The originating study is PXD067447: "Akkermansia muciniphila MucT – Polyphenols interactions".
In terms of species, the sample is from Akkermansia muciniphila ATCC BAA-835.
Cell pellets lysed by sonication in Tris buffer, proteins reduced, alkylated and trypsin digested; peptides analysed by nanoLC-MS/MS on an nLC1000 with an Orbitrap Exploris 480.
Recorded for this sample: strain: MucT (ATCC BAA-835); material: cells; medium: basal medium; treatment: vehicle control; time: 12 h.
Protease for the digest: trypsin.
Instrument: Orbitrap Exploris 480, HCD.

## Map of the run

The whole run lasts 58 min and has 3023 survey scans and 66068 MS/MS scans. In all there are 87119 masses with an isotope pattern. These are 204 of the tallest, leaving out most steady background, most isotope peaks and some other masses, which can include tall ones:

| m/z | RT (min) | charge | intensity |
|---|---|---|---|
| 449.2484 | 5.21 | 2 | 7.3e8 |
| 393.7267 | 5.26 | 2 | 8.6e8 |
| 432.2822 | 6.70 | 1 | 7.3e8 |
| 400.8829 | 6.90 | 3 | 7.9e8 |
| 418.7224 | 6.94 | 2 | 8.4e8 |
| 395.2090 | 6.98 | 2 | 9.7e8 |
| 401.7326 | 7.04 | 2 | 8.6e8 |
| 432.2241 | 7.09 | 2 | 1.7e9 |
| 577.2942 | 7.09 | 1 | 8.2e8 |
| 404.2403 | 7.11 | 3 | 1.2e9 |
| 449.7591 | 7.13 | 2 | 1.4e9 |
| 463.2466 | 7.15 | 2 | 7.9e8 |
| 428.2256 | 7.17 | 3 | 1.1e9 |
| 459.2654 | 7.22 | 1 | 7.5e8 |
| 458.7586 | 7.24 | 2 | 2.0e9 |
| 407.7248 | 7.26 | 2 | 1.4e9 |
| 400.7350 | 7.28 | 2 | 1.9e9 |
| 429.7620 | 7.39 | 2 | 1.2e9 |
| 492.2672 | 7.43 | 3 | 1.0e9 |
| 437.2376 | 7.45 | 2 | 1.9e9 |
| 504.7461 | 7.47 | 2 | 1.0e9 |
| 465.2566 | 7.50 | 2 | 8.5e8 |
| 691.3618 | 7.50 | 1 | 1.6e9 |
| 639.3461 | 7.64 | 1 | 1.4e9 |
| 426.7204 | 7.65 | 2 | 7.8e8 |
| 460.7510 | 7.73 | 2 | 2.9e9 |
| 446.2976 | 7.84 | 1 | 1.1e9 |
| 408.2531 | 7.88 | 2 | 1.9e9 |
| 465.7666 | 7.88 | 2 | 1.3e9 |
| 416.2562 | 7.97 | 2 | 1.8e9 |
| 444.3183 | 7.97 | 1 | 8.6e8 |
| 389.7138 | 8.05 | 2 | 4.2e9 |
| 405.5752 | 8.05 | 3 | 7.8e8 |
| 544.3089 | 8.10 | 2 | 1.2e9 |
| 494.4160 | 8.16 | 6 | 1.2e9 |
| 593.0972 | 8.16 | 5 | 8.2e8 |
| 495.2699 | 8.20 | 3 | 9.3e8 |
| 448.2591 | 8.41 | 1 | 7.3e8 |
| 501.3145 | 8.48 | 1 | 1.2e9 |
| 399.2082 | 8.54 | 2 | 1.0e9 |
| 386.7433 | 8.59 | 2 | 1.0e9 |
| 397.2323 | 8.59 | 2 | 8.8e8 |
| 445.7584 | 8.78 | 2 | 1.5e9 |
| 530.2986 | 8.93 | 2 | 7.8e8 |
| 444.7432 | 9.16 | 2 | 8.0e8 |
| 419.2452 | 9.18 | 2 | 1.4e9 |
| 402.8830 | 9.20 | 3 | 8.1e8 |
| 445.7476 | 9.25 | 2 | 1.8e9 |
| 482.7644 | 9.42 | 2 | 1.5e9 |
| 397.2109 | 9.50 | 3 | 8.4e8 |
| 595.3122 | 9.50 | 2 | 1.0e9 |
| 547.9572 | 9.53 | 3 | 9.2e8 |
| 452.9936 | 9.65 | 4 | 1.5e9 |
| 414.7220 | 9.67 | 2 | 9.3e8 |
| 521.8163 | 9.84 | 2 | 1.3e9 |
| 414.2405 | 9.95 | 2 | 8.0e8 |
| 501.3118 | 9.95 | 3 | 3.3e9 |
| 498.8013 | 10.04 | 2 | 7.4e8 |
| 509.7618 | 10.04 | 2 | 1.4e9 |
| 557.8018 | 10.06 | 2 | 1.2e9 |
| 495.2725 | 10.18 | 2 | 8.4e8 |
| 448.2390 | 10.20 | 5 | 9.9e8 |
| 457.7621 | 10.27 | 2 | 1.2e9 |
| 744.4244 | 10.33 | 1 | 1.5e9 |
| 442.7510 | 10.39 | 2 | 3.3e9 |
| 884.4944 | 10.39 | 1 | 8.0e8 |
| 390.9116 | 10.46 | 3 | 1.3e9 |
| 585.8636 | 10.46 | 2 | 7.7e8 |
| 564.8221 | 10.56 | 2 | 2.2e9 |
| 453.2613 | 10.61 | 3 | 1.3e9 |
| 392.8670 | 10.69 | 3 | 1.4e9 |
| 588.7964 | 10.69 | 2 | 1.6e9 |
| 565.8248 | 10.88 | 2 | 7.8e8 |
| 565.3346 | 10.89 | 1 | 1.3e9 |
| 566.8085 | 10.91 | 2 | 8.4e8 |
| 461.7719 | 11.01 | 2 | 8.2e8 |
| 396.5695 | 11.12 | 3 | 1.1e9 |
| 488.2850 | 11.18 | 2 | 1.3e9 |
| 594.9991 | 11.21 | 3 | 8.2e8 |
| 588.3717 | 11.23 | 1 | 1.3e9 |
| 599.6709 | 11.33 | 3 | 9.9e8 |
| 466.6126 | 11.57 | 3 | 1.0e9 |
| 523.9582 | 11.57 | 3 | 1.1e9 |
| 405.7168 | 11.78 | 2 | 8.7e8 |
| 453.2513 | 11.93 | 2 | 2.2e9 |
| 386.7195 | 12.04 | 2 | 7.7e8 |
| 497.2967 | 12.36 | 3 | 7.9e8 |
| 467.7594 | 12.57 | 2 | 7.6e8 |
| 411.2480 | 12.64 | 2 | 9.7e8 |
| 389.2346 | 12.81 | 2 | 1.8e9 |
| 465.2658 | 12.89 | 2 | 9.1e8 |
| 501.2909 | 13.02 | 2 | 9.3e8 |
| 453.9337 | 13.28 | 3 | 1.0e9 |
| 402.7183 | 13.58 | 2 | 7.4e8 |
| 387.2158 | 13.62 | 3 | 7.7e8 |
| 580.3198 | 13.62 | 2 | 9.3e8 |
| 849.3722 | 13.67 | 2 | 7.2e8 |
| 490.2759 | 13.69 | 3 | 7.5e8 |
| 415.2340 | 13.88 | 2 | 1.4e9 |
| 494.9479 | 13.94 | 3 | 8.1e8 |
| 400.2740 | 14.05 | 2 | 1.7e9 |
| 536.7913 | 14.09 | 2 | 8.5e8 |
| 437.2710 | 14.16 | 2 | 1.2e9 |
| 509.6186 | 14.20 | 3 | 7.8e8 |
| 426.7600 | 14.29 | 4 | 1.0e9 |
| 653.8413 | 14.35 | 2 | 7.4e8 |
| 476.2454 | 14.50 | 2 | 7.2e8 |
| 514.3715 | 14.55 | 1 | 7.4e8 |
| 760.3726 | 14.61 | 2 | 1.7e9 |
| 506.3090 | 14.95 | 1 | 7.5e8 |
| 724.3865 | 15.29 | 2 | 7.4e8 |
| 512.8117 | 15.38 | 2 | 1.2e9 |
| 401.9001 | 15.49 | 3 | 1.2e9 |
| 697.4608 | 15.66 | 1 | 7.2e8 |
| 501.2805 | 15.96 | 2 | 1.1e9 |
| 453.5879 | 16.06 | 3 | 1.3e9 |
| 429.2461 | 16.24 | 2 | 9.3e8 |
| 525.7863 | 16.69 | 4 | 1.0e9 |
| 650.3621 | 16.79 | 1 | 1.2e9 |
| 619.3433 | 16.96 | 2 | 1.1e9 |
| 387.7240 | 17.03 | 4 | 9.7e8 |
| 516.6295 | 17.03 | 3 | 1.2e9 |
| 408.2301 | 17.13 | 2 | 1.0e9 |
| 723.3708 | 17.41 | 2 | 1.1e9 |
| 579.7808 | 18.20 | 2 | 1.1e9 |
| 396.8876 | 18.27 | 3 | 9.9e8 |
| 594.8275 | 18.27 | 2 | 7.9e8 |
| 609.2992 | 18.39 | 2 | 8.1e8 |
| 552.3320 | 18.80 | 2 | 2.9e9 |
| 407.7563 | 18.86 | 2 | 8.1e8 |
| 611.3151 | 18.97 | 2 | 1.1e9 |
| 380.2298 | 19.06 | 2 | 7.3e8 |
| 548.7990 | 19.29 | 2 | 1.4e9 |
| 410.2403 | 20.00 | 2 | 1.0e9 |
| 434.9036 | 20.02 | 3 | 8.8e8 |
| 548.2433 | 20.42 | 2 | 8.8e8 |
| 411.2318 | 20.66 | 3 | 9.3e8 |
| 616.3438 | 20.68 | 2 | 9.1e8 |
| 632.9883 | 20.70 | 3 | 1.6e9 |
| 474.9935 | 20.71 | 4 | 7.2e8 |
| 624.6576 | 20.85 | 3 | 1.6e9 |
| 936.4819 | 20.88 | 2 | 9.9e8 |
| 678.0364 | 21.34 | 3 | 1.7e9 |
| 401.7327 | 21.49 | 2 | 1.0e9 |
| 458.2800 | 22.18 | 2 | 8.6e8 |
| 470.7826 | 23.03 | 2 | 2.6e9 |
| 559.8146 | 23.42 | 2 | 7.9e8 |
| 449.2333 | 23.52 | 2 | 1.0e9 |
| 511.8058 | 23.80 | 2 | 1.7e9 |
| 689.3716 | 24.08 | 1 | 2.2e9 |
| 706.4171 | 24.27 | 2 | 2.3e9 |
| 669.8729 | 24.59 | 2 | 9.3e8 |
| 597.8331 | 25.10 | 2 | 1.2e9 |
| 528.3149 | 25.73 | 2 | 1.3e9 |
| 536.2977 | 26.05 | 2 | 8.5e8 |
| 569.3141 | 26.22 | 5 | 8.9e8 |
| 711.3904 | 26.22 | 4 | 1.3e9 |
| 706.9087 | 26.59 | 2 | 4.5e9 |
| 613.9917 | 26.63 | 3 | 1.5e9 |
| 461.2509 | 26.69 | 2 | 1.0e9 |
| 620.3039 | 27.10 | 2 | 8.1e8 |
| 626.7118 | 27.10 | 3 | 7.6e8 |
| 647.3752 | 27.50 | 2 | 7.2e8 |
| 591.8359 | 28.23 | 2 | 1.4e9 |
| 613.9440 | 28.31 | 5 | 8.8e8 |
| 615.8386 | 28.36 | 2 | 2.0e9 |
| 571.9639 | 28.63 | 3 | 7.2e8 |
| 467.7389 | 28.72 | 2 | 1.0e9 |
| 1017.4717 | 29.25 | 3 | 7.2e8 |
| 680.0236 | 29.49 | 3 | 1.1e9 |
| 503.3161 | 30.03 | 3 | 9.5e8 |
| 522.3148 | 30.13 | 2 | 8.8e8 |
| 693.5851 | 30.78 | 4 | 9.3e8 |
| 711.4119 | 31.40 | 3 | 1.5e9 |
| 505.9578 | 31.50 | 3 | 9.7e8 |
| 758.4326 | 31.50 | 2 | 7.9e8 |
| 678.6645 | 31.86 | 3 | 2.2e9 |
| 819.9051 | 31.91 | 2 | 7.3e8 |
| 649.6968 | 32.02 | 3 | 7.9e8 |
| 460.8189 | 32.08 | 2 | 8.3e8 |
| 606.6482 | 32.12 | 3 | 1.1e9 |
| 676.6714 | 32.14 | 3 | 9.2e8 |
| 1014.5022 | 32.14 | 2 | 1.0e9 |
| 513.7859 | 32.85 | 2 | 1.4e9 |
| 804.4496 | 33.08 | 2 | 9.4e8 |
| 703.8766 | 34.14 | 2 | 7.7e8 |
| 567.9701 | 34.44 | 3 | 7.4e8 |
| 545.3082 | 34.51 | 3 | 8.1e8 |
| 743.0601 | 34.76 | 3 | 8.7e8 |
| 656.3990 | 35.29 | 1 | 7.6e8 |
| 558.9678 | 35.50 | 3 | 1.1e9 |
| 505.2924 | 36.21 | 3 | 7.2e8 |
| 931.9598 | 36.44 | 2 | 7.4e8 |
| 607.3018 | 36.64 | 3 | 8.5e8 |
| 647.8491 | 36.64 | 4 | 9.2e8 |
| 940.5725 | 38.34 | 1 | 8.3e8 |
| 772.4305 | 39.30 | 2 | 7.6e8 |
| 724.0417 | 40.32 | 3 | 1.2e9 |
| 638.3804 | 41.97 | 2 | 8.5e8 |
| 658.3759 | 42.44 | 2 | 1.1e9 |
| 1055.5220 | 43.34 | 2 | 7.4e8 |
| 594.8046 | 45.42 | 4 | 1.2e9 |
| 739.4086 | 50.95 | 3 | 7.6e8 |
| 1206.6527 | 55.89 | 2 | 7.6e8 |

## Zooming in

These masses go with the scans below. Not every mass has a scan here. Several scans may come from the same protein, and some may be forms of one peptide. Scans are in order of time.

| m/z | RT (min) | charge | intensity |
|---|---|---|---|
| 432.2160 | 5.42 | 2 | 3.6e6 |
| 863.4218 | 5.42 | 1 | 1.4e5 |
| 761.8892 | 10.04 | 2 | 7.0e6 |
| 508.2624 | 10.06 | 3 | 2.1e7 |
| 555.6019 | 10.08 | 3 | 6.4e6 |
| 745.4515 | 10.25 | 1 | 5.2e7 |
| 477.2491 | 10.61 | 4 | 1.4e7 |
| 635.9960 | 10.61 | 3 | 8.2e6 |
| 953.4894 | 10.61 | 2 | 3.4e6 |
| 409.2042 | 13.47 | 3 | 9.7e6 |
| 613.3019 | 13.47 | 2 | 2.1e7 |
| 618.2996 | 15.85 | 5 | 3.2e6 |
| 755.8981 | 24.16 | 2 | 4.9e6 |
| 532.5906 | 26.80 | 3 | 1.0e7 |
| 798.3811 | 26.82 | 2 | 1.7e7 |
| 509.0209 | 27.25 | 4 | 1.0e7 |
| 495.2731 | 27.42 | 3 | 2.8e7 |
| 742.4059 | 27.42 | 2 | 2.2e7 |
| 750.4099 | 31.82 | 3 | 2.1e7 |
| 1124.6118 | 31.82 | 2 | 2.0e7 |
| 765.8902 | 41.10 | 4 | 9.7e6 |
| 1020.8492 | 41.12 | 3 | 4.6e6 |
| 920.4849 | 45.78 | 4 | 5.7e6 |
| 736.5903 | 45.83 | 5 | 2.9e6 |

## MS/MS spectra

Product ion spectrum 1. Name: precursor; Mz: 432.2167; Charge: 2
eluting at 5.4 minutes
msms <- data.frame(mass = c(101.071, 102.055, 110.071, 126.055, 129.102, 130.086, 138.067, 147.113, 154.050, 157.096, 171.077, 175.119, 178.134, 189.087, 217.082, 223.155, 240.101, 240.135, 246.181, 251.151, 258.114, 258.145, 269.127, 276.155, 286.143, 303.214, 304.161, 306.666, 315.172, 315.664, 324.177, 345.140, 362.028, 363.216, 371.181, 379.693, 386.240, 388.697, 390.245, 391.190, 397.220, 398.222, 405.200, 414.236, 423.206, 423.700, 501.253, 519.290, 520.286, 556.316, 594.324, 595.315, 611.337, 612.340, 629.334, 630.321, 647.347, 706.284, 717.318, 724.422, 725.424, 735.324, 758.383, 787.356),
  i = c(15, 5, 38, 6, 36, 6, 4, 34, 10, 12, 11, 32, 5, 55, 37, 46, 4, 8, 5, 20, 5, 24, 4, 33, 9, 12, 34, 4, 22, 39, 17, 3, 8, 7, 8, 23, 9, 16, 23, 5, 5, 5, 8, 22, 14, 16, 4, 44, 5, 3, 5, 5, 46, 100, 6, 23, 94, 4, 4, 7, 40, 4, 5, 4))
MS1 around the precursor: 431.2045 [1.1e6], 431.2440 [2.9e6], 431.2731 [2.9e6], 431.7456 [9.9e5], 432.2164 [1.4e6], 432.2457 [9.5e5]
Explained peaks: 647.35: y5, 189.09: a2, 519.29: y4, 315.66: y5-NH3(2+), 217.08: b2, 129.10: y1-H2O, 147.11: y1, 379.69: y6-H2O(2+), 390.25: y3, 630.32: y5-NH3, 315.17: y5-H2O(2+), 324.18: y5(2+), 423.70: parent-NH3(2+), 388.70: y6(2+), 101.07: immonium Q, 423.21: parent-H2O(2+), 303.21: y2, 130.09: y1-NH3, 629.33: y5-H2O, 102.06: immonium E, 758.38: y6-H2O, 717.32: b6, 345.14: b3
Match: SEQESRK
How sure: secure

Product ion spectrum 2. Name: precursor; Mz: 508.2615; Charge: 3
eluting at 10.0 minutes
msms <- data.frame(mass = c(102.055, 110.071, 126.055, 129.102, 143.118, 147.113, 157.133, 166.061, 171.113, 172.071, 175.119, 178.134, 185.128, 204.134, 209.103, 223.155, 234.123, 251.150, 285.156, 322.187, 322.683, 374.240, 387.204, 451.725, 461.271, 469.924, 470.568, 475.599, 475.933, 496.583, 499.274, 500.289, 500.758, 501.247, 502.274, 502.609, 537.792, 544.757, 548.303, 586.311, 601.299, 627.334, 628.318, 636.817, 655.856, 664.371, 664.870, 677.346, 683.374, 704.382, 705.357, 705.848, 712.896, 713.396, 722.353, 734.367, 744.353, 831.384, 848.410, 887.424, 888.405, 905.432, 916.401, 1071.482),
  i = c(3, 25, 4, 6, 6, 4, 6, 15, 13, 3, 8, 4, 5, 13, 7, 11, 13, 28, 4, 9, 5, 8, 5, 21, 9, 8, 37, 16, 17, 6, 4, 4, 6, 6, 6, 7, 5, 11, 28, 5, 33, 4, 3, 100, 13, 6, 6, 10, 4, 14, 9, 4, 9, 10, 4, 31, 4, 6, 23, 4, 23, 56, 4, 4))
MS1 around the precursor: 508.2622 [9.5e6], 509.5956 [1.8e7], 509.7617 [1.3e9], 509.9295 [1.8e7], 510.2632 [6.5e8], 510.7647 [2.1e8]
Explained peaks: 636.82: y11(2+), 470.57: y12(3+), 601.30: y10(2+), 251.15: b2, 110.07: immonium H, 451.73: y7(2+), 544.76: y9(2+), 223.16: a2, 322.19: b3, 175.12: y1, 322.68: y5(2+), 387.20: y6(2+), 499.27: y4-NH3, 627.33: y5-NH3, 1071.48: y9-NH3, 102.06: immonium E
Match: LHALADEEQANRR
How sure: secure

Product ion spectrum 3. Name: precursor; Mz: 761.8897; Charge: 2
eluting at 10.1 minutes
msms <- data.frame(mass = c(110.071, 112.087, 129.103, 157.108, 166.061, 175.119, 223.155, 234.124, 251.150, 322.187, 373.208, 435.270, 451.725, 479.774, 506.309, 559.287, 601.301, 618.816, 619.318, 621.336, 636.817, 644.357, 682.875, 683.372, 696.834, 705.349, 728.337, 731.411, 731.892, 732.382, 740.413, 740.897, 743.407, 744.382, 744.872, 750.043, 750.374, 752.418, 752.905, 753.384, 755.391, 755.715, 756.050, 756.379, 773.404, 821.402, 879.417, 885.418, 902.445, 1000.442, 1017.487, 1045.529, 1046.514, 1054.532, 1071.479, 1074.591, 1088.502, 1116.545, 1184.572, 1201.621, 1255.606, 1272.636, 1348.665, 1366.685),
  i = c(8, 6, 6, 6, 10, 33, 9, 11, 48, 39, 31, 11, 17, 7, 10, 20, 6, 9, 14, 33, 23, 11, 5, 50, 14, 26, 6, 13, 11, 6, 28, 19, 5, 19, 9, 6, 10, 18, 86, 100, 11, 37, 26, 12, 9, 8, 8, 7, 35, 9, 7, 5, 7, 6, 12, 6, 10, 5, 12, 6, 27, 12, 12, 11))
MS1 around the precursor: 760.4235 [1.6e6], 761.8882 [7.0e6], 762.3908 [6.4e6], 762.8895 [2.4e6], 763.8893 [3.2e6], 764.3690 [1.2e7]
Same neutral mass as scan 2, at another charge and at about the same time. Recurring here: scan 2's b2, b3, y1, y7(2+), y10(2+) and y11(2+).
Explained peaks: 753.38: parent-NH3(2+), 251.15: b2, 322.19: b3, 902.45: y7, 175.12: y1, 621.34: b6, 1255.61: y11-NH3, 705.35: y12(2+), 636.82: y11(2+), 451.73: y7(2+), 696.83: y12-NH3(2+), 1071.48: y9-NH3, 756.38: y6-NH3, 1348.67: b12, 1272.64: y11, 1184.57: y10-NH3, 755.39: y6-H2O, 435.27: b4, 644.36: y5, 506.31: b5, 1088.50: y9, 750.37: b7, 223.16: a2, 1000.44: y8-NH3, 773.40: y6, 879.42: b8, 110.07: immonium H, 885.42: y7-NH3, 157.11: y1-H2O, 601.30: y10(2+), 112.09: immonium R-NH3
Match: LHALADEEQANRR
How sure: secure

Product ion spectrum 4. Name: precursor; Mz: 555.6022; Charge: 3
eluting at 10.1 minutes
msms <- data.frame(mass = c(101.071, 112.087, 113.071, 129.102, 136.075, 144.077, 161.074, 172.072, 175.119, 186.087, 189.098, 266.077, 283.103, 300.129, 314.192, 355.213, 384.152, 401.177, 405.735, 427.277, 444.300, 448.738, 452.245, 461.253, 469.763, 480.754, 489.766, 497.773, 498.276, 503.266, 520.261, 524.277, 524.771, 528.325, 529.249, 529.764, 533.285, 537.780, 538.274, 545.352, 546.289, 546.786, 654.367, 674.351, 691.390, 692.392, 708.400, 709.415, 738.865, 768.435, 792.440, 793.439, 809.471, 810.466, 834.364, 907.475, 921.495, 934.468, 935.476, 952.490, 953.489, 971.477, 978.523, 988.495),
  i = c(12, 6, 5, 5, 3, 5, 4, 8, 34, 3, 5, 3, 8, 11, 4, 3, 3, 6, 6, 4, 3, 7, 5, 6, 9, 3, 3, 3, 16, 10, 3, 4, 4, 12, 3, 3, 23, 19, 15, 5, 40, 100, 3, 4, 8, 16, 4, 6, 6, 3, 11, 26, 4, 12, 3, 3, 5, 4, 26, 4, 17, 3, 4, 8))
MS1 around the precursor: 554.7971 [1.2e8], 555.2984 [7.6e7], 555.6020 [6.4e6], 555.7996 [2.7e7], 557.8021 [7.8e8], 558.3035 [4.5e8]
Explained peaks: 175.12: y1, 538.27: y9(2+), 101.07: immonium Q, 738.87: y13(2+), 112.09: immonium R-NH3, 161.07: a2, 674.35: y12(2+), 529.76: y9-NH3(2+), 834.36: y7
Match: GMESGKLKDAESQER
How sure: probable

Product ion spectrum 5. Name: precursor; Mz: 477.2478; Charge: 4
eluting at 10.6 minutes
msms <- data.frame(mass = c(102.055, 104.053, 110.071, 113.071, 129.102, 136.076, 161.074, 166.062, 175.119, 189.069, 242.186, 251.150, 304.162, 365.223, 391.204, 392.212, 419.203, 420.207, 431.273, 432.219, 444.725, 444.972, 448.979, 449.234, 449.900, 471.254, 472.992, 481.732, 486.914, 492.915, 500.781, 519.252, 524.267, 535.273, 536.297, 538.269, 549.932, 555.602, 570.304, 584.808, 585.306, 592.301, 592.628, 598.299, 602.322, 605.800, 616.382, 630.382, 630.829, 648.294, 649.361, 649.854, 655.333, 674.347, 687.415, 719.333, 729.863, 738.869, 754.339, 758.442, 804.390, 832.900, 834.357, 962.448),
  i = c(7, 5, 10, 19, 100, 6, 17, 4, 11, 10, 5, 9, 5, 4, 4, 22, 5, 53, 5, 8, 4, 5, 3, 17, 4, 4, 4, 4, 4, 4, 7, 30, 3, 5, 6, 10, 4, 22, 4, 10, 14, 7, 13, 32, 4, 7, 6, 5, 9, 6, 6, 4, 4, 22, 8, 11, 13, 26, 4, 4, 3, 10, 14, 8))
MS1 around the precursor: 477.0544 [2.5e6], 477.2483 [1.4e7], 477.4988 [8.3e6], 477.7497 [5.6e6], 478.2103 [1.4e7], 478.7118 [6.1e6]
Compared with scan 4, this peptide measures about 241.18 Da heavier. Shared peaks include that scan's y1, y7, y9(2+), y12(2+) and y13(2+).
Explained peaks: 598.30: y16(3+), 519.25: y4, 738.87: y13(2+), 555.60: y15(3+), 674.35: y12(2+), 834.36: y7, 729.86: y13-H2O(2+), 719.33: y6, 175.12: y1, 538.27: y9(2+), 832.90: y15(2+), 630.83: y11(2+), 432.22: y3, 962.45: y8, 102.06: immonium E, 648.29: y5, 104.05: immonium M, 304.16: y2, 242.19: b2, 481.73: y8(2+), 449.90: y12(3+), 602.32: y10(2+), 472.99: parent-NH3(4+), 492.92: y13(3+), 804.39: y14(2+), 448.98: y16(4+)
Match: LKGMESGKLKDAESQER
How sure: secure

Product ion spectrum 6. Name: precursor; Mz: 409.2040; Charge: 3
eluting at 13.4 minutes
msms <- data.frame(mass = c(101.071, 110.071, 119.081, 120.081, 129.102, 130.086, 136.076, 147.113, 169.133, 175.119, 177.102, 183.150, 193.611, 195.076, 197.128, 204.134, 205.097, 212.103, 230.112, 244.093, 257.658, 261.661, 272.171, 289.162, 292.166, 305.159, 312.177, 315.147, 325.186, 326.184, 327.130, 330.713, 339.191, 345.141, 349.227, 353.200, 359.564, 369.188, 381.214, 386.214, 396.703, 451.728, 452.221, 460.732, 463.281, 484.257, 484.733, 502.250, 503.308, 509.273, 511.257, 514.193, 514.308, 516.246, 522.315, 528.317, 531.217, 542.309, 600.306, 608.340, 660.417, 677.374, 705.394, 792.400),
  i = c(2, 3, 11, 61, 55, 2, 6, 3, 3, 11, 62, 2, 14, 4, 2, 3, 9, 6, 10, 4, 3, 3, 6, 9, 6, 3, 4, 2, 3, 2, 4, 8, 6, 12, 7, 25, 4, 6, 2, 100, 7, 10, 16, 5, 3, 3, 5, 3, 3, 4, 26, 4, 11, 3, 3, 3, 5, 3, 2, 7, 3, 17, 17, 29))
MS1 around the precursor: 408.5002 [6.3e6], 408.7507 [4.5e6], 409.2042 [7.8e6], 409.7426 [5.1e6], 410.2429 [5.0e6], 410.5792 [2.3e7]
Explained peaks: 386.21: y4, 177.10: a2, 120.08: immonium F, 792.40: y7, 511.26: y9(2+), 677.37: y6, 452.22: y8-NH3(2+), 193.61: y4(2+), 345.14: int(TQD), 514.31: y5, 175.12: y1, 230.11: int(TQ), 451.73: y8-H2O(2+), 289.16: y3, 205.10: b2, 396.70: y7(2+), 339.19: y6(2+), 136.08: immonium Y, 212.10: int(PGG), 292.17: int(YK), 369.19: y4-NH3, 460.73: y8(2+), 531.22: b5-H2O, 244.09: int(QD), 327.13: int(TQD-H2O), 257.66: y5(2+), 502.25: y9-H2O(2+), 101.07: immonium Q
Match: GFTQDYKPGGR
How sure: secure
Another precursor seems to contribute: IPVQYAK (2+, m/z 409.74): 147.11: y1, 381.21: y3, 509.27: y4, 608.34: y5, 705.39: y6

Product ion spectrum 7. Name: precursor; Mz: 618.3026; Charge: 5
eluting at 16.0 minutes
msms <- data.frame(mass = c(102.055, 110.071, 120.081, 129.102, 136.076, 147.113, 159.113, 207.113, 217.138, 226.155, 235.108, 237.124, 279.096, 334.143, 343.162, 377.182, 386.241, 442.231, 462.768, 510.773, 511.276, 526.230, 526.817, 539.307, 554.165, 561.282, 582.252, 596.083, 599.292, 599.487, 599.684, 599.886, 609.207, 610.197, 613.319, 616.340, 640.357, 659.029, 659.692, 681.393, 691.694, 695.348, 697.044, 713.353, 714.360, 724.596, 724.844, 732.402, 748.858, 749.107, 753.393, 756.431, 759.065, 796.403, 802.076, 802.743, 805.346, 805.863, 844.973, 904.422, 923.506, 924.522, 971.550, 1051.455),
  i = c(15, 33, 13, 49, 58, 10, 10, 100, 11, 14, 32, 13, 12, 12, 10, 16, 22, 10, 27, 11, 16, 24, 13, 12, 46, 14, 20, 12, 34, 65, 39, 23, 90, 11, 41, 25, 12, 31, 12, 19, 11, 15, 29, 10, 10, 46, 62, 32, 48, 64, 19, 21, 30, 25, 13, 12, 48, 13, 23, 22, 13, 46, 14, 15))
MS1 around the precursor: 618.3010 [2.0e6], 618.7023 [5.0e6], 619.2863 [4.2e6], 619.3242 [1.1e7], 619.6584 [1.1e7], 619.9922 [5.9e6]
Explained peaks: 207.11: a2, 136.08: immonium Y, 129.10: y1-H2O, 924.52: y9, 235.11: b2, 732.40: y15(2+), 659.03: y21(3+), 759.07: y24(3+), 697.04: y22(3+), 462.77: y9(2+), 616.34: y19(3+), 844.97: y17(2+), 756.43: y7, 102.06: immonium E, 526.82: y10(2+), 802.08: y25(3+), 120.08: immonium F, 147.11: y1
Match: SFYDGNEGENGASAPKPAGADKPAPGLRGEK
How sure: probable
Another precursor seems to contribute: SVM[Oxidation]VDEGPTMR (2+, m/z 619.28): 334.14: b3, 561.28: y5, 805.35: y7, 904.42: y8, 1051.46: y9

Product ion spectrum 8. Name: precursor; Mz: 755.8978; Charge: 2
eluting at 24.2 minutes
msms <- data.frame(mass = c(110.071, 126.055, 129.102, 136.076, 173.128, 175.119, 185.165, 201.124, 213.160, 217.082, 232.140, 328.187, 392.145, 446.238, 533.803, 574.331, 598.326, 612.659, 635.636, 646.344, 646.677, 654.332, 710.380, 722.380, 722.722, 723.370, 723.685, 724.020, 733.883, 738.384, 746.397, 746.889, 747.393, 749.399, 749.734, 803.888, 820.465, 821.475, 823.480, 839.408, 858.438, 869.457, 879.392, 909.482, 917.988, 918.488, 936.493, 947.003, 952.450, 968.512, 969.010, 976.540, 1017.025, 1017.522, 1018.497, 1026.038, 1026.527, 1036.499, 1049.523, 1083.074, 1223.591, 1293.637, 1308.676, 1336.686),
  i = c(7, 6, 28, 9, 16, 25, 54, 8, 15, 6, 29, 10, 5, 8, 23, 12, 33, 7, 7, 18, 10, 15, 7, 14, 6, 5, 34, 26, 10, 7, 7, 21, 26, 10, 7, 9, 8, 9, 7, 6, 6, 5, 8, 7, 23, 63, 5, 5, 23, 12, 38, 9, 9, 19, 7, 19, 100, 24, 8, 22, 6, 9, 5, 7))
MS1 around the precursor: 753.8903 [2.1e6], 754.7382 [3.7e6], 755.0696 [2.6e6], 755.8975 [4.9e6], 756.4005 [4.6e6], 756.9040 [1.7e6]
Explained peaks: 598.33: y10(2+), 747.39: parent-NH3(2+), 175.12: y1, 533.80: y9(2+), 746.89: parent-H2O(2+), 173.13: a2, 136.08: immonium Y, 1293.64: y11-NH3, 201.12: b2, 823.48: y7, 710.38: y6, 1336.69: b12, 1018.50: b9-NH3, 1223.59: b11, 1308.68: a12
Match: SIDESRLYASTLR
How sure: secure
Another precursor seems to contribute: VIDTPGMRVTEKDFVKVDGR (3+, m/z 754.74): 213.16: b2, 232.14: y2, 328.19: b3, 446.24: y4, 574.33: y5, 820.47: y7

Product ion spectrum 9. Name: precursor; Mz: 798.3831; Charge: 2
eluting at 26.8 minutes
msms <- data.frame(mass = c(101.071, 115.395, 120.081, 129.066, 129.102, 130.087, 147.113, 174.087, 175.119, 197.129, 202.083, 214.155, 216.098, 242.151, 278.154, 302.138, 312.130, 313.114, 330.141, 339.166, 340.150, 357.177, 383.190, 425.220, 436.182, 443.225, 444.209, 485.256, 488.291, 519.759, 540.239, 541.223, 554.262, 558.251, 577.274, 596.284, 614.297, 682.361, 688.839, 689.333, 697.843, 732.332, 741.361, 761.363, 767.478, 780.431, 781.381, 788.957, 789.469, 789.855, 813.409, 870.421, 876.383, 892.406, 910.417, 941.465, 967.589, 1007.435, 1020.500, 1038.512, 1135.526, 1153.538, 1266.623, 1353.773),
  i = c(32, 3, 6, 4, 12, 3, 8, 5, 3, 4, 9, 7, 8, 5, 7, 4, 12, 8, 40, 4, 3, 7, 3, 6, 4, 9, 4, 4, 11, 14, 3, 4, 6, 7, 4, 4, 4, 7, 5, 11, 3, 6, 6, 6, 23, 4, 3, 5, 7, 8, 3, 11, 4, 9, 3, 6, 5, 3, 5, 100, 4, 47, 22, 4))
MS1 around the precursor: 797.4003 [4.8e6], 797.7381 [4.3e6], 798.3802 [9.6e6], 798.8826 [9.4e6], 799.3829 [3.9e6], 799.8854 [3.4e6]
Explained peaks: 1038.51: y9, 1153.54: y10, 330.14: b3, 101.07: immonium Q, 1266.62: y11, 519.76: y9(2+), 129.10: y1-H2O, 312.13: b3-H2O, 870.42: y7, 689.33: y12-NH3(2+), 202.08: b2, 443.23: b4, 147.11: y1, 313.11: b3-NH3, 216.10: int(SQ), 214.16: int(QI-CO), 558.25: b5, 682.36: y5, 278.15: y2, 357.18: int(QID), 741.36: y13(2+), 425.22: y3, 120.08: immonium F, 941.47: y8, 554.26: y4, 242.15: int(QI), 1020.50: y9-H2O, 174.09: a2, 688.84: y12-H2O(2+), 614.30: int(PAGMKE), 1135.53: y10-H2O, 485.26: int(PAGMK), 444.21: int(SQID), 541.22: b5-NH3, 577.27: y10(2+), 129.07: int(AG), 540.24: b5-H2O, 130.09: y1-NH3, 697.84: y12(2+)
Match: NSQIDPAGMKEFMK
How sure: secure

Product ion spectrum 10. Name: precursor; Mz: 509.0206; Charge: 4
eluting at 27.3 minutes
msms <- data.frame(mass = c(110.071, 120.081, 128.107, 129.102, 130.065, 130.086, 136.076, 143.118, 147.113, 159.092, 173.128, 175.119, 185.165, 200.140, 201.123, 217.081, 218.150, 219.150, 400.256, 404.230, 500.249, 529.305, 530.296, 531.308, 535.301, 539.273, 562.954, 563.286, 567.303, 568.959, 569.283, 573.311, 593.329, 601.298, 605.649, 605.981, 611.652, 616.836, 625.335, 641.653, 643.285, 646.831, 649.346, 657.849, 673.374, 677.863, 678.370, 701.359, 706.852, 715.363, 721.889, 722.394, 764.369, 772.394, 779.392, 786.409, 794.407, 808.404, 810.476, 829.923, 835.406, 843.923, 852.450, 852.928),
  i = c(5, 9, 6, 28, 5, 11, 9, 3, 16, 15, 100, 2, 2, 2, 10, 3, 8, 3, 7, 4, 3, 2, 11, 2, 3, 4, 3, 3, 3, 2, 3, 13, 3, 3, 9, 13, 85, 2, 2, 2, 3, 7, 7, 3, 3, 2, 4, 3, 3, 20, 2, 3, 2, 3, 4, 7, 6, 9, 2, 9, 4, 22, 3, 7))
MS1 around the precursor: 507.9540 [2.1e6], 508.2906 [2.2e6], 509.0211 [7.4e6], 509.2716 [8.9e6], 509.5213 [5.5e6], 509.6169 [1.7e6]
Explained peaks: 173.13: a2, 611.65: y15(3+), 129.10: y1-H2O, 147.11: y1, 159.09: immonium W, 573.31: y14(3+), 605.98: b15(3+), 530.30: y13(3+), 130.09: y1-NH3, 201.12: b2, 136.08: immonium Y, 218.15: y2, 649.35: y16(3+), 110.07: immonium H, 404.23: y3, 673.37: y11(2+), 535.30: y9(2+), 217.08: int(ES), 593.33: int(LRHW), 200.14: y2-H2O, 616.84: y10(2+), 810.48: y6
Match: SIDESRLYASTLRHWAK
How sure: secure

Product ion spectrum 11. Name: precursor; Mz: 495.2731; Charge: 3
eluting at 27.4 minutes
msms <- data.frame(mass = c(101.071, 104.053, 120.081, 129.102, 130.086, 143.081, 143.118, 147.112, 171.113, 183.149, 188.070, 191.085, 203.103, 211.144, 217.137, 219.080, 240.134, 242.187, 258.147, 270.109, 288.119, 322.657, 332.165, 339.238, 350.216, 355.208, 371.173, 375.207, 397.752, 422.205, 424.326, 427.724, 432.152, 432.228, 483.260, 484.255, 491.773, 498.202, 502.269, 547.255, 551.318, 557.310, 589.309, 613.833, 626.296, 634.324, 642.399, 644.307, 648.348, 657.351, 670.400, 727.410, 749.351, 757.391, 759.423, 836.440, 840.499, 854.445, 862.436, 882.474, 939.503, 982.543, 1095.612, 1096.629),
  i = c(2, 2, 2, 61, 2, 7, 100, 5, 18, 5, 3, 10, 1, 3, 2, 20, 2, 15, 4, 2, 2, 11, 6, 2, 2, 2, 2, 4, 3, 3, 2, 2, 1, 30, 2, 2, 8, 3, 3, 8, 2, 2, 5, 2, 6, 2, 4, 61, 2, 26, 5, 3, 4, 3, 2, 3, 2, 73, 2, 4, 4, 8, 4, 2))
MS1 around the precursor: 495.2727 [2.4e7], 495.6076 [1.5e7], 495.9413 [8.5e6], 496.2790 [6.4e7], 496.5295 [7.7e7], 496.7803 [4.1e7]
Explained peaks: 143.12: a2, 854.45: y8, 644.31: y6, 129.10: y1-H2O, 432.23: y4, 657.35: y12(2+), 219.08: int(SM), 171.11: b2, 242.19: int(LK), 322.66: y6(2+), 191.09: int(SM-CO), 491.77: y9(2+), 982.54: y9, 547.26: y5, 332.17: int(ISM), 626.30: y6-H2O, 183.15: int(PI-CO), 147.11: y1, 375.21: y3, 258.15: b3, 757.39: y7, 498.20: int(PDGPM), 211.14: int(PI), 727.41: b7, 836.44: y8-H2O, 502.27: b5, 427.72: y8(2+), 130.09: y1-NH3, 613.83: y11(2+), 240.13: b3-H2O, 339.24: int(LKP), 104.05: immonium M, 270.11: int(PDG), 484.26: b5-H2O, 840.50: b8, 483.26: y9-NH3(2+), 371.17: b4-H2O, 648.35: y12-H2O(2+), 355.21: b7-H2O(2+)
Match: GISMLKPIPDGPMK
How sure: secure

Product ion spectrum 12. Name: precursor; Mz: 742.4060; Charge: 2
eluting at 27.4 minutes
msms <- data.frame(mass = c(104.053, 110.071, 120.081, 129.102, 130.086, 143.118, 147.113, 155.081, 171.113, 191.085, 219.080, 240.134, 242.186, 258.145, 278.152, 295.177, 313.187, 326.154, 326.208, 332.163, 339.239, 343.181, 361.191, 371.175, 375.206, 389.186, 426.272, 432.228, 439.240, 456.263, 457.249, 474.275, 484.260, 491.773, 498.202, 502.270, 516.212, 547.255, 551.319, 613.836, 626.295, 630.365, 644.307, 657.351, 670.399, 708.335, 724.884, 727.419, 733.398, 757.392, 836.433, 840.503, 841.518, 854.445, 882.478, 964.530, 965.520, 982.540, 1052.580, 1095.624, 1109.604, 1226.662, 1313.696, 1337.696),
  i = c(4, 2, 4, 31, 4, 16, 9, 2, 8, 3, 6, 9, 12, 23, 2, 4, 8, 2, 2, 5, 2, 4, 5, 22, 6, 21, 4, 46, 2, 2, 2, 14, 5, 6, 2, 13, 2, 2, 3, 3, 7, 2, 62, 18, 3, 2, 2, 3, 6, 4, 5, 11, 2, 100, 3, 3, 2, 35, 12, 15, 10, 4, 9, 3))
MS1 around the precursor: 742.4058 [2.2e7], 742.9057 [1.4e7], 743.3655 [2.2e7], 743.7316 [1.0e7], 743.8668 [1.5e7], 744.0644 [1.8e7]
Same neutral mass as scan 11, in a different charge state and at about the same time. The peaks in common include scan 11's y5, y6, y7, y8, y9, y9(2+), y11(2+) and y12(2+).
Explained peaks: 854.45: y8, 644.31: y6, 432.23: y4, 982.54: y9, 129.10: y1-H2O, 258.15: b3, 371.18: b4-H2O, 389.19: b4, 657.35: y12(2+), 143.12: a2, 1095.62: y10, 474.28: a5, 502.27: b5, 242.19: int(LK), 1052.58: b10, 840.50: b8, 1109.60: b11, 240.13: b3-H2O, 147.11: y1, 1313.70: y12, 171.11: b2, 626.30: y6-H2O, 375.21: y3, 219.08: int(SM), 733.40: parent-H2O(2+), 491.77: y9(2+), 836.43: y8-H2O, 484.26: b5-H2O, 361.19: a4, 332.16: int(ISM), 757.39: y7, 130.09: y1-NH3, 104.05: immonium M, 1226.66: y11, 1337.70: b13, 964.53: y9-H2O, 191.09: int(SM-CO), 613.84: y11(2+), 727.42: b7, 155.08: int(GP), 630.37: b6, 339.24: int(LKP), 547.26: y5, 278.15: y2, 498.20: int(PDGPM), 965.52: y9-NH3
Match: GISMLKPIPDGPMK
How sure: secure

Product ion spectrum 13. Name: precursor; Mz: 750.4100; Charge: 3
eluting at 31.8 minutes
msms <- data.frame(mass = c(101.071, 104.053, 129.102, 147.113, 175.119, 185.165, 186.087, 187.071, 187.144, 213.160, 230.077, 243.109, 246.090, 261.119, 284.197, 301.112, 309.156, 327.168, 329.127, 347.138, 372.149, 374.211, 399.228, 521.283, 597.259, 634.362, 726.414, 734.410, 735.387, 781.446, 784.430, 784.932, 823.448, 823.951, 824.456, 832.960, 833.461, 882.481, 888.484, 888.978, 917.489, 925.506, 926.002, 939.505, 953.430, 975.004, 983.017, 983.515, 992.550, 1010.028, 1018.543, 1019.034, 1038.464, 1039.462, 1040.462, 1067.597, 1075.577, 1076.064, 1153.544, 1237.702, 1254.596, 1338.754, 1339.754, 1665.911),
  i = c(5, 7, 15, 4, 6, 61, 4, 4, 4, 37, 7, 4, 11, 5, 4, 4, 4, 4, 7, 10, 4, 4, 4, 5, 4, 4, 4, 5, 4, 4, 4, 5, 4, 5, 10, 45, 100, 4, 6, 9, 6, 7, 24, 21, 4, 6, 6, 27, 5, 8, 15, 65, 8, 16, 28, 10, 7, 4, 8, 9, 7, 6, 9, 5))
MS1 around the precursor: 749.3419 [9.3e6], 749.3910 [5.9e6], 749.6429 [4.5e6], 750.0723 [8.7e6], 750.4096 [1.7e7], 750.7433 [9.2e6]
Explained peaks: 833.46: y15(2+)+i, 185.17: a2, 832.96: y15(2+), 213.16: b2, 983.52: y18(2+)+i, 926.00: y17(2+)+i, 939.51: y8, 1018.54: y19(2+), 1067.60: y9, 824.46: y15-NH3(2+), 888.98: y16-NH3(2+)+i, 1237.70: y11, 1339.75: y12+i, 1010.03: y19-NH3(2+), 925.51: y17(2+), 1338.75: y12, 983.02: y18(2+), 175.12: y1, 888.48: y16-NH3(2+), 101.07: immonium Q, 784.93: y14(2+)+i, 823.95: y15-H2O(2+), 521.28: y4, 374.21: y3, 781.45: y6, 327.17: int(QPT), 634.36: y5, 372.15: int(ADGQ), 301.11: int(DGQ), 284.20: b3, 882.48: y7, 784.43: y14(2+), 309.16: int(QPT-H2O), 399.23: b4
Match: VLADGQPTQTGLKGTFLFQAR as its M+1 isotope
How sure: favoured
Close rivals: VLADGQPTQ[Deamidated]TGLKGTFLFQAR (outside chance)

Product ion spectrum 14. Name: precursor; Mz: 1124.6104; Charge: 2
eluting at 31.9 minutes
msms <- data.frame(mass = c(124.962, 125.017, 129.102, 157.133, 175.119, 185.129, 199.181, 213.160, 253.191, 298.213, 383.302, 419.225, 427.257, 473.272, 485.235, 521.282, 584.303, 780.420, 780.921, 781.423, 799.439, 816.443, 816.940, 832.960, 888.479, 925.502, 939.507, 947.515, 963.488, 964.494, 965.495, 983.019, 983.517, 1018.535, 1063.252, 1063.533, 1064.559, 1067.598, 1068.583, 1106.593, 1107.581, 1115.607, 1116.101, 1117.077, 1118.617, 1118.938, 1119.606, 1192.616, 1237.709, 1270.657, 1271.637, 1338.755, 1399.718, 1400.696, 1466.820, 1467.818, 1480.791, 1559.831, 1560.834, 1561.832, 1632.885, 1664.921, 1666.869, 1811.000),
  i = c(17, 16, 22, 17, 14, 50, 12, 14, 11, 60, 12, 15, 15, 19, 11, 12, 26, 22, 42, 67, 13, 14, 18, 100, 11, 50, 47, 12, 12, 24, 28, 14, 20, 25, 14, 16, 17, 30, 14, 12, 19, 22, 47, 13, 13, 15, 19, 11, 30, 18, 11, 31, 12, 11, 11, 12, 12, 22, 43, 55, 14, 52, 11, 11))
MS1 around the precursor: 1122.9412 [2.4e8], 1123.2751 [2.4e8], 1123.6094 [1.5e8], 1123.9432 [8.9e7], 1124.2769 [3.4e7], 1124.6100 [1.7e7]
Explained peaks: 832.96: y15(2+), 1664.92: y15, 185.13: int(LA), 925.50: y17(2+), 939.51: y8, 1116.10: parent-NH3(2+), 1338.76: y12, 1237.71: y11, 1067.60: y9, 584.30: b6, 1018.54: y19(2+), 1115.61: parent-H2O(2+), 983.52: y18(2+)+i, 157.13: int(LA-CO), 983.02: y18(2+), 213.16: b2, 175.12: y1, 521.28: y4, 1467.82: y13+i, 485.24: int(PTQTG), 888.48: y16-NH3(2+), 1466.82: y13
Match: VLADGQPTQTGLKGTFLFQAR
How sure: secure

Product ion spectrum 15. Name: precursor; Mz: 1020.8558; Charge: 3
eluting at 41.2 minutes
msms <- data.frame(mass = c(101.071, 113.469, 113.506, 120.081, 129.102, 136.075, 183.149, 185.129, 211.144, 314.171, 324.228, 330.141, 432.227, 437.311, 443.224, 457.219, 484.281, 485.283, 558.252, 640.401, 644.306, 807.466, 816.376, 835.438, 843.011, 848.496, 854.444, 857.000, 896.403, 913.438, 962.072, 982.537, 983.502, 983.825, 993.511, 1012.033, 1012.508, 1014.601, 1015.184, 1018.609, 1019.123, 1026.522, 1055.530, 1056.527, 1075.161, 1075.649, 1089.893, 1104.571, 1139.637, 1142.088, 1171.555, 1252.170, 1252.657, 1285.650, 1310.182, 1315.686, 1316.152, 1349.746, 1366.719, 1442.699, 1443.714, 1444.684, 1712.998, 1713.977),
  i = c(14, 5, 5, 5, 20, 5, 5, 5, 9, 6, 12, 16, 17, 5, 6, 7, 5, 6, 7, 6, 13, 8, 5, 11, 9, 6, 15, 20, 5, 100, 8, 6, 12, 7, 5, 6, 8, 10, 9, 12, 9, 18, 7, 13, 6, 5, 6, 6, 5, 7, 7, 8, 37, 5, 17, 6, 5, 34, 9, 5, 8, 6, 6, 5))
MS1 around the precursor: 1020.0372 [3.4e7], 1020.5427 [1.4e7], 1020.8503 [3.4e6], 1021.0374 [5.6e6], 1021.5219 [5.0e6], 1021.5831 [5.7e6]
Against scan 9, the neutral mass is about 1464.79 Da heavier. Recurring here: scan 9's b3, b4 and b5.
Explained peaks: 129.10: y1-H2O, 432.23: y4, 330.14: b3, 854.44: y8, 101.07: immonium Q, 644.31: y6, 1015.18: parent-NH3(3+), 558.25: b5, 443.22: b4, 982.54: y9, 120.08: immonium F
Match: NSQIDPAGMKEFMKGISMLKPIPDGPMK
How sure: probable
Another precursor seems to contribute: KIVGLEGFGIKITEQVPLIIPPNEQNSK (3+, m/z 1021.25): 640.40: b6, 913.44: y8, 1014.60: b10, 1026.52: y9, 1349.75: y12, 1713.00: b16

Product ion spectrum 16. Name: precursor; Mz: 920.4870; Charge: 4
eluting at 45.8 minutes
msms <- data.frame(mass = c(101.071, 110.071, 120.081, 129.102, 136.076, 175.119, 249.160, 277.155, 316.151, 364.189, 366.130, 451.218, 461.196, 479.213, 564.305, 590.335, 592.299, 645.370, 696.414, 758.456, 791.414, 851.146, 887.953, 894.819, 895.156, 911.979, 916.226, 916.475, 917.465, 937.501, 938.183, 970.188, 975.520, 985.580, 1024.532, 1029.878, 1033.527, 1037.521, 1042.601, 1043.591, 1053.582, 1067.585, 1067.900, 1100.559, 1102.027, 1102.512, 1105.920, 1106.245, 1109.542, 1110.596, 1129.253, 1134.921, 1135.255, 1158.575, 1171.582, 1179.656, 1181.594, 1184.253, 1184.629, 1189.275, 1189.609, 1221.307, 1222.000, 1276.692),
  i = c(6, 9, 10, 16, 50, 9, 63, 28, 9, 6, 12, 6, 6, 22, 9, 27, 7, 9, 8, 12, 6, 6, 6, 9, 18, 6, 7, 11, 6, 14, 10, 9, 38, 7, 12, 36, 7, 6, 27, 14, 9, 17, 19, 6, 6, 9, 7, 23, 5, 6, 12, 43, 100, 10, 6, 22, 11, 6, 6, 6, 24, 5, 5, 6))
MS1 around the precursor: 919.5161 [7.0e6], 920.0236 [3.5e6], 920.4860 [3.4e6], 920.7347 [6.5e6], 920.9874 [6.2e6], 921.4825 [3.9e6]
Explained peaks: 1135.26: y30(3+)+i, 249.16: a2, 136.08: immonium Y, 1134.92: y30(3+), 975.52: y26(3+), 1029.88: y27(3+), 277.16: b2, 1042.60: y10, 590.34: y11(2+), 1189.61: y31(3+)+i, 1106.25: y29(3+)+i, 1179.66: y11, 479.21: b4, 895.16: y24(3+)+i, 1067.59: y28(3+), 937.50: y25(3+), 758.46: y7, 366.13: int(YSD), 916.48: parent-NH3(4+)+i, 120.08: immonium F, 175.12: y1, 894.82: y24(3+), 110.07: immonium H, 316.15: int(SDL), 645.37: y6, 564.31: a5, 696.41: y13(2+), 1105.92: y29(3+), 916.23: parent-NH3(4+), 985.58: y9, 592.30: b5, 451.22: a4, 1189.28: y31(3+), 364.19: b3, 461.20: b4-H2O, 851.15: y23(3+), 101.07: immonium Q
Match: IYSDLYNQMNAFSLRDKLDLVHGNILNAITAR
How sure: secure

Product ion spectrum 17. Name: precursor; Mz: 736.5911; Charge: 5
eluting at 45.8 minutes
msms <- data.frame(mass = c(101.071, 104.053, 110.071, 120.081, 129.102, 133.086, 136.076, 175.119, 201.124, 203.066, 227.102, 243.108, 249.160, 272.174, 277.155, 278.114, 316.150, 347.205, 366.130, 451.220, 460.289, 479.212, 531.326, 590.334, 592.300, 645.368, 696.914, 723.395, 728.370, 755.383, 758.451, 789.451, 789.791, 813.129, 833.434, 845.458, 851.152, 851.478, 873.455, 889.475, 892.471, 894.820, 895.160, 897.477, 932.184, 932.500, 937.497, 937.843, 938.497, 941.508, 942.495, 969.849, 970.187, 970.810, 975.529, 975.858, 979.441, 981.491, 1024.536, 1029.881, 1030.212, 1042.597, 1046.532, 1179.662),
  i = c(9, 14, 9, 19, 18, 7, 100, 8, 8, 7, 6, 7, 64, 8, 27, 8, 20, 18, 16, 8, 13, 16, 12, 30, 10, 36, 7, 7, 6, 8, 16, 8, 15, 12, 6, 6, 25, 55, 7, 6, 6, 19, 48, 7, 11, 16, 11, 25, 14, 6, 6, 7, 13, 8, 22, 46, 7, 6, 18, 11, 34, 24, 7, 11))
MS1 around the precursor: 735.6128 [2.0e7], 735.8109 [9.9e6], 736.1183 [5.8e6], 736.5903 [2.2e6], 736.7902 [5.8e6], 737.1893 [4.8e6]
The same neutral mass as scan 16, in a different charge state and at about the same time. Shared peaks include scan 16's y10, y11, y11(2+), y23(3+), y24(3+), y25(3+), y26(3+) and y27(3+).
Explained peaks: 136.08: immonium Y, 249.16: a2, 895.16: y24(3+)+i, 975.86: y26(3+)+i, 645.37: y6, 1030.21: y27(3+)+i, 590.33: y11(2+), 277.16: b2, 851.15: y23(3+), 1042.60: y10, 975.53: y26(3+), 316.15: int(SDL), 894.82: y24(3+), 120.08: immonium F, 347.21: y3, 479.21: b4, 758.45: y7, 366.13: int(YSD), 789.79: y21(3+)+i, 104.05: immonium M, 460.29: y4, 813.13: y22(3+), 531.33: y5, 1029.88: y27(3+), 1179.66: y11, 937.50: y25(3+), 592.30: b5, 110.07: immonium H, 101.07: immonium Q, 175.12: y1, 451.22: a4, 201.12: int(SL), 789.45: y21(3+), 278.11: int(YN), 243.11: int(NQ), 979.44: b8-H2O, 203.07: int(SD)
Match: IYSDLYNQMNAFSLRDKLDLVHGNILNAITAR
How sure: secure

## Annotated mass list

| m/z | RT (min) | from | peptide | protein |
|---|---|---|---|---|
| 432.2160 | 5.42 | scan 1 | SEQESRK | Uncharacterized protein (B2UNT0) |
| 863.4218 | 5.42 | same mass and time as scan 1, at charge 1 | SEQESRK | Uncharacterized protein (B2UNT0) |
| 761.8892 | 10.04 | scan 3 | LHALADEEQANRR | Uncharacterized protein (B2UNT0) |
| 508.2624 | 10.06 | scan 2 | LHALADEEQANRR | Uncharacterized protein (B2UNT0) |
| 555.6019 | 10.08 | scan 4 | GMESGKLKDAESQER | Uncharacterized protein (B2UNT0) |
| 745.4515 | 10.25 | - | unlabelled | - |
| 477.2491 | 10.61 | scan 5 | LKGMESGKLKDAESQER | Uncharacterized protein (B2UNT0) |
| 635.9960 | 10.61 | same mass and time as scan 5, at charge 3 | LKGMESGKLKDAESQER | Uncharacterized protein (B2UNT0) |
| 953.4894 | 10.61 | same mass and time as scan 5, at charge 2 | LKGMESGKLKDAESQER | Uncharacterized protein (B2UNT0) |
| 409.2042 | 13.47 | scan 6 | GFTQDYKPGGR | Uncharacterized protein (B2UNT0) |
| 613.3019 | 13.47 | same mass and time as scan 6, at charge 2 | GFTQDYKPGGR | Uncharacterized protein (B2UNT0) |
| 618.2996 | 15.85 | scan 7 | SFYDGNEGENGASAPKPAGADKPAPGLRGEK | Uncharacterized protein (B2UNT0) |
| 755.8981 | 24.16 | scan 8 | SIDESRLYASTLR | Uncharacterized protein (B2UNT0) |
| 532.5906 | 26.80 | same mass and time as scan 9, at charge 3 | NSQIDPAGMKEFMK | Uncharacterized protein (B2UNT0) |
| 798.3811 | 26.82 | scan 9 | NSQIDPAGMKEFMK | Uncharacterized protein (B2UNT0) |
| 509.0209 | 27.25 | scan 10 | SIDESRLYASTLRHWAK | Uncharacterized protein (B2UNT0) |
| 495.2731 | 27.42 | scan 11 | GISMLKPIPDGPMK | Uncharacterized protein (B2UNT0) |
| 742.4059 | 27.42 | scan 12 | GISMLKPIPDGPMK | Uncharacterized protein (B2UNT0) |
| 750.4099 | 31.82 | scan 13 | VLADGQPTQTGLKGTFLFQAR as its M+1 isotope (uncertain) | Uncharacterized protein (B2UNT0) |
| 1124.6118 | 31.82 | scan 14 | VLADGQPTQTGLKGTFLFQAR | Uncharacterized protein (B2UNT0) |
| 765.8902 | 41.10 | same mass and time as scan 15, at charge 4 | NSQIDPAGMKEFMKGISMLKPIPDGPMK | Uncharacterized protein (B2UNT0) |
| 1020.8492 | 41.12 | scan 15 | NSQIDPAGMKEFMKGISMLKPIPDGPMK | Uncharacterized protein (B2UNT0) |
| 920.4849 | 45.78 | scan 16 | IYSDLYNQMNAFSLRDKLDLVHGNILNAITAR | Uncharacterized protein (B2UNT0) |
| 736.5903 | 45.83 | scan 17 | IYSDLYNQMNAFSLRDKLDLVHGNILNAITAR | Uncharacterized protein (B2UNT0) |

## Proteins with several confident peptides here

- Scans 1, 2, 3, 4, 5, 6, 7, 8, 9, 10, 11, 12, 13, 14, 15, 16 and 17: 13 peptides of Uncharacterized protein (Amuc_1985, B2UNT0). These scans cover residues 406-457, 470-480, 529-558, 577-604, 619-625 and 733-781 of its 848 residues.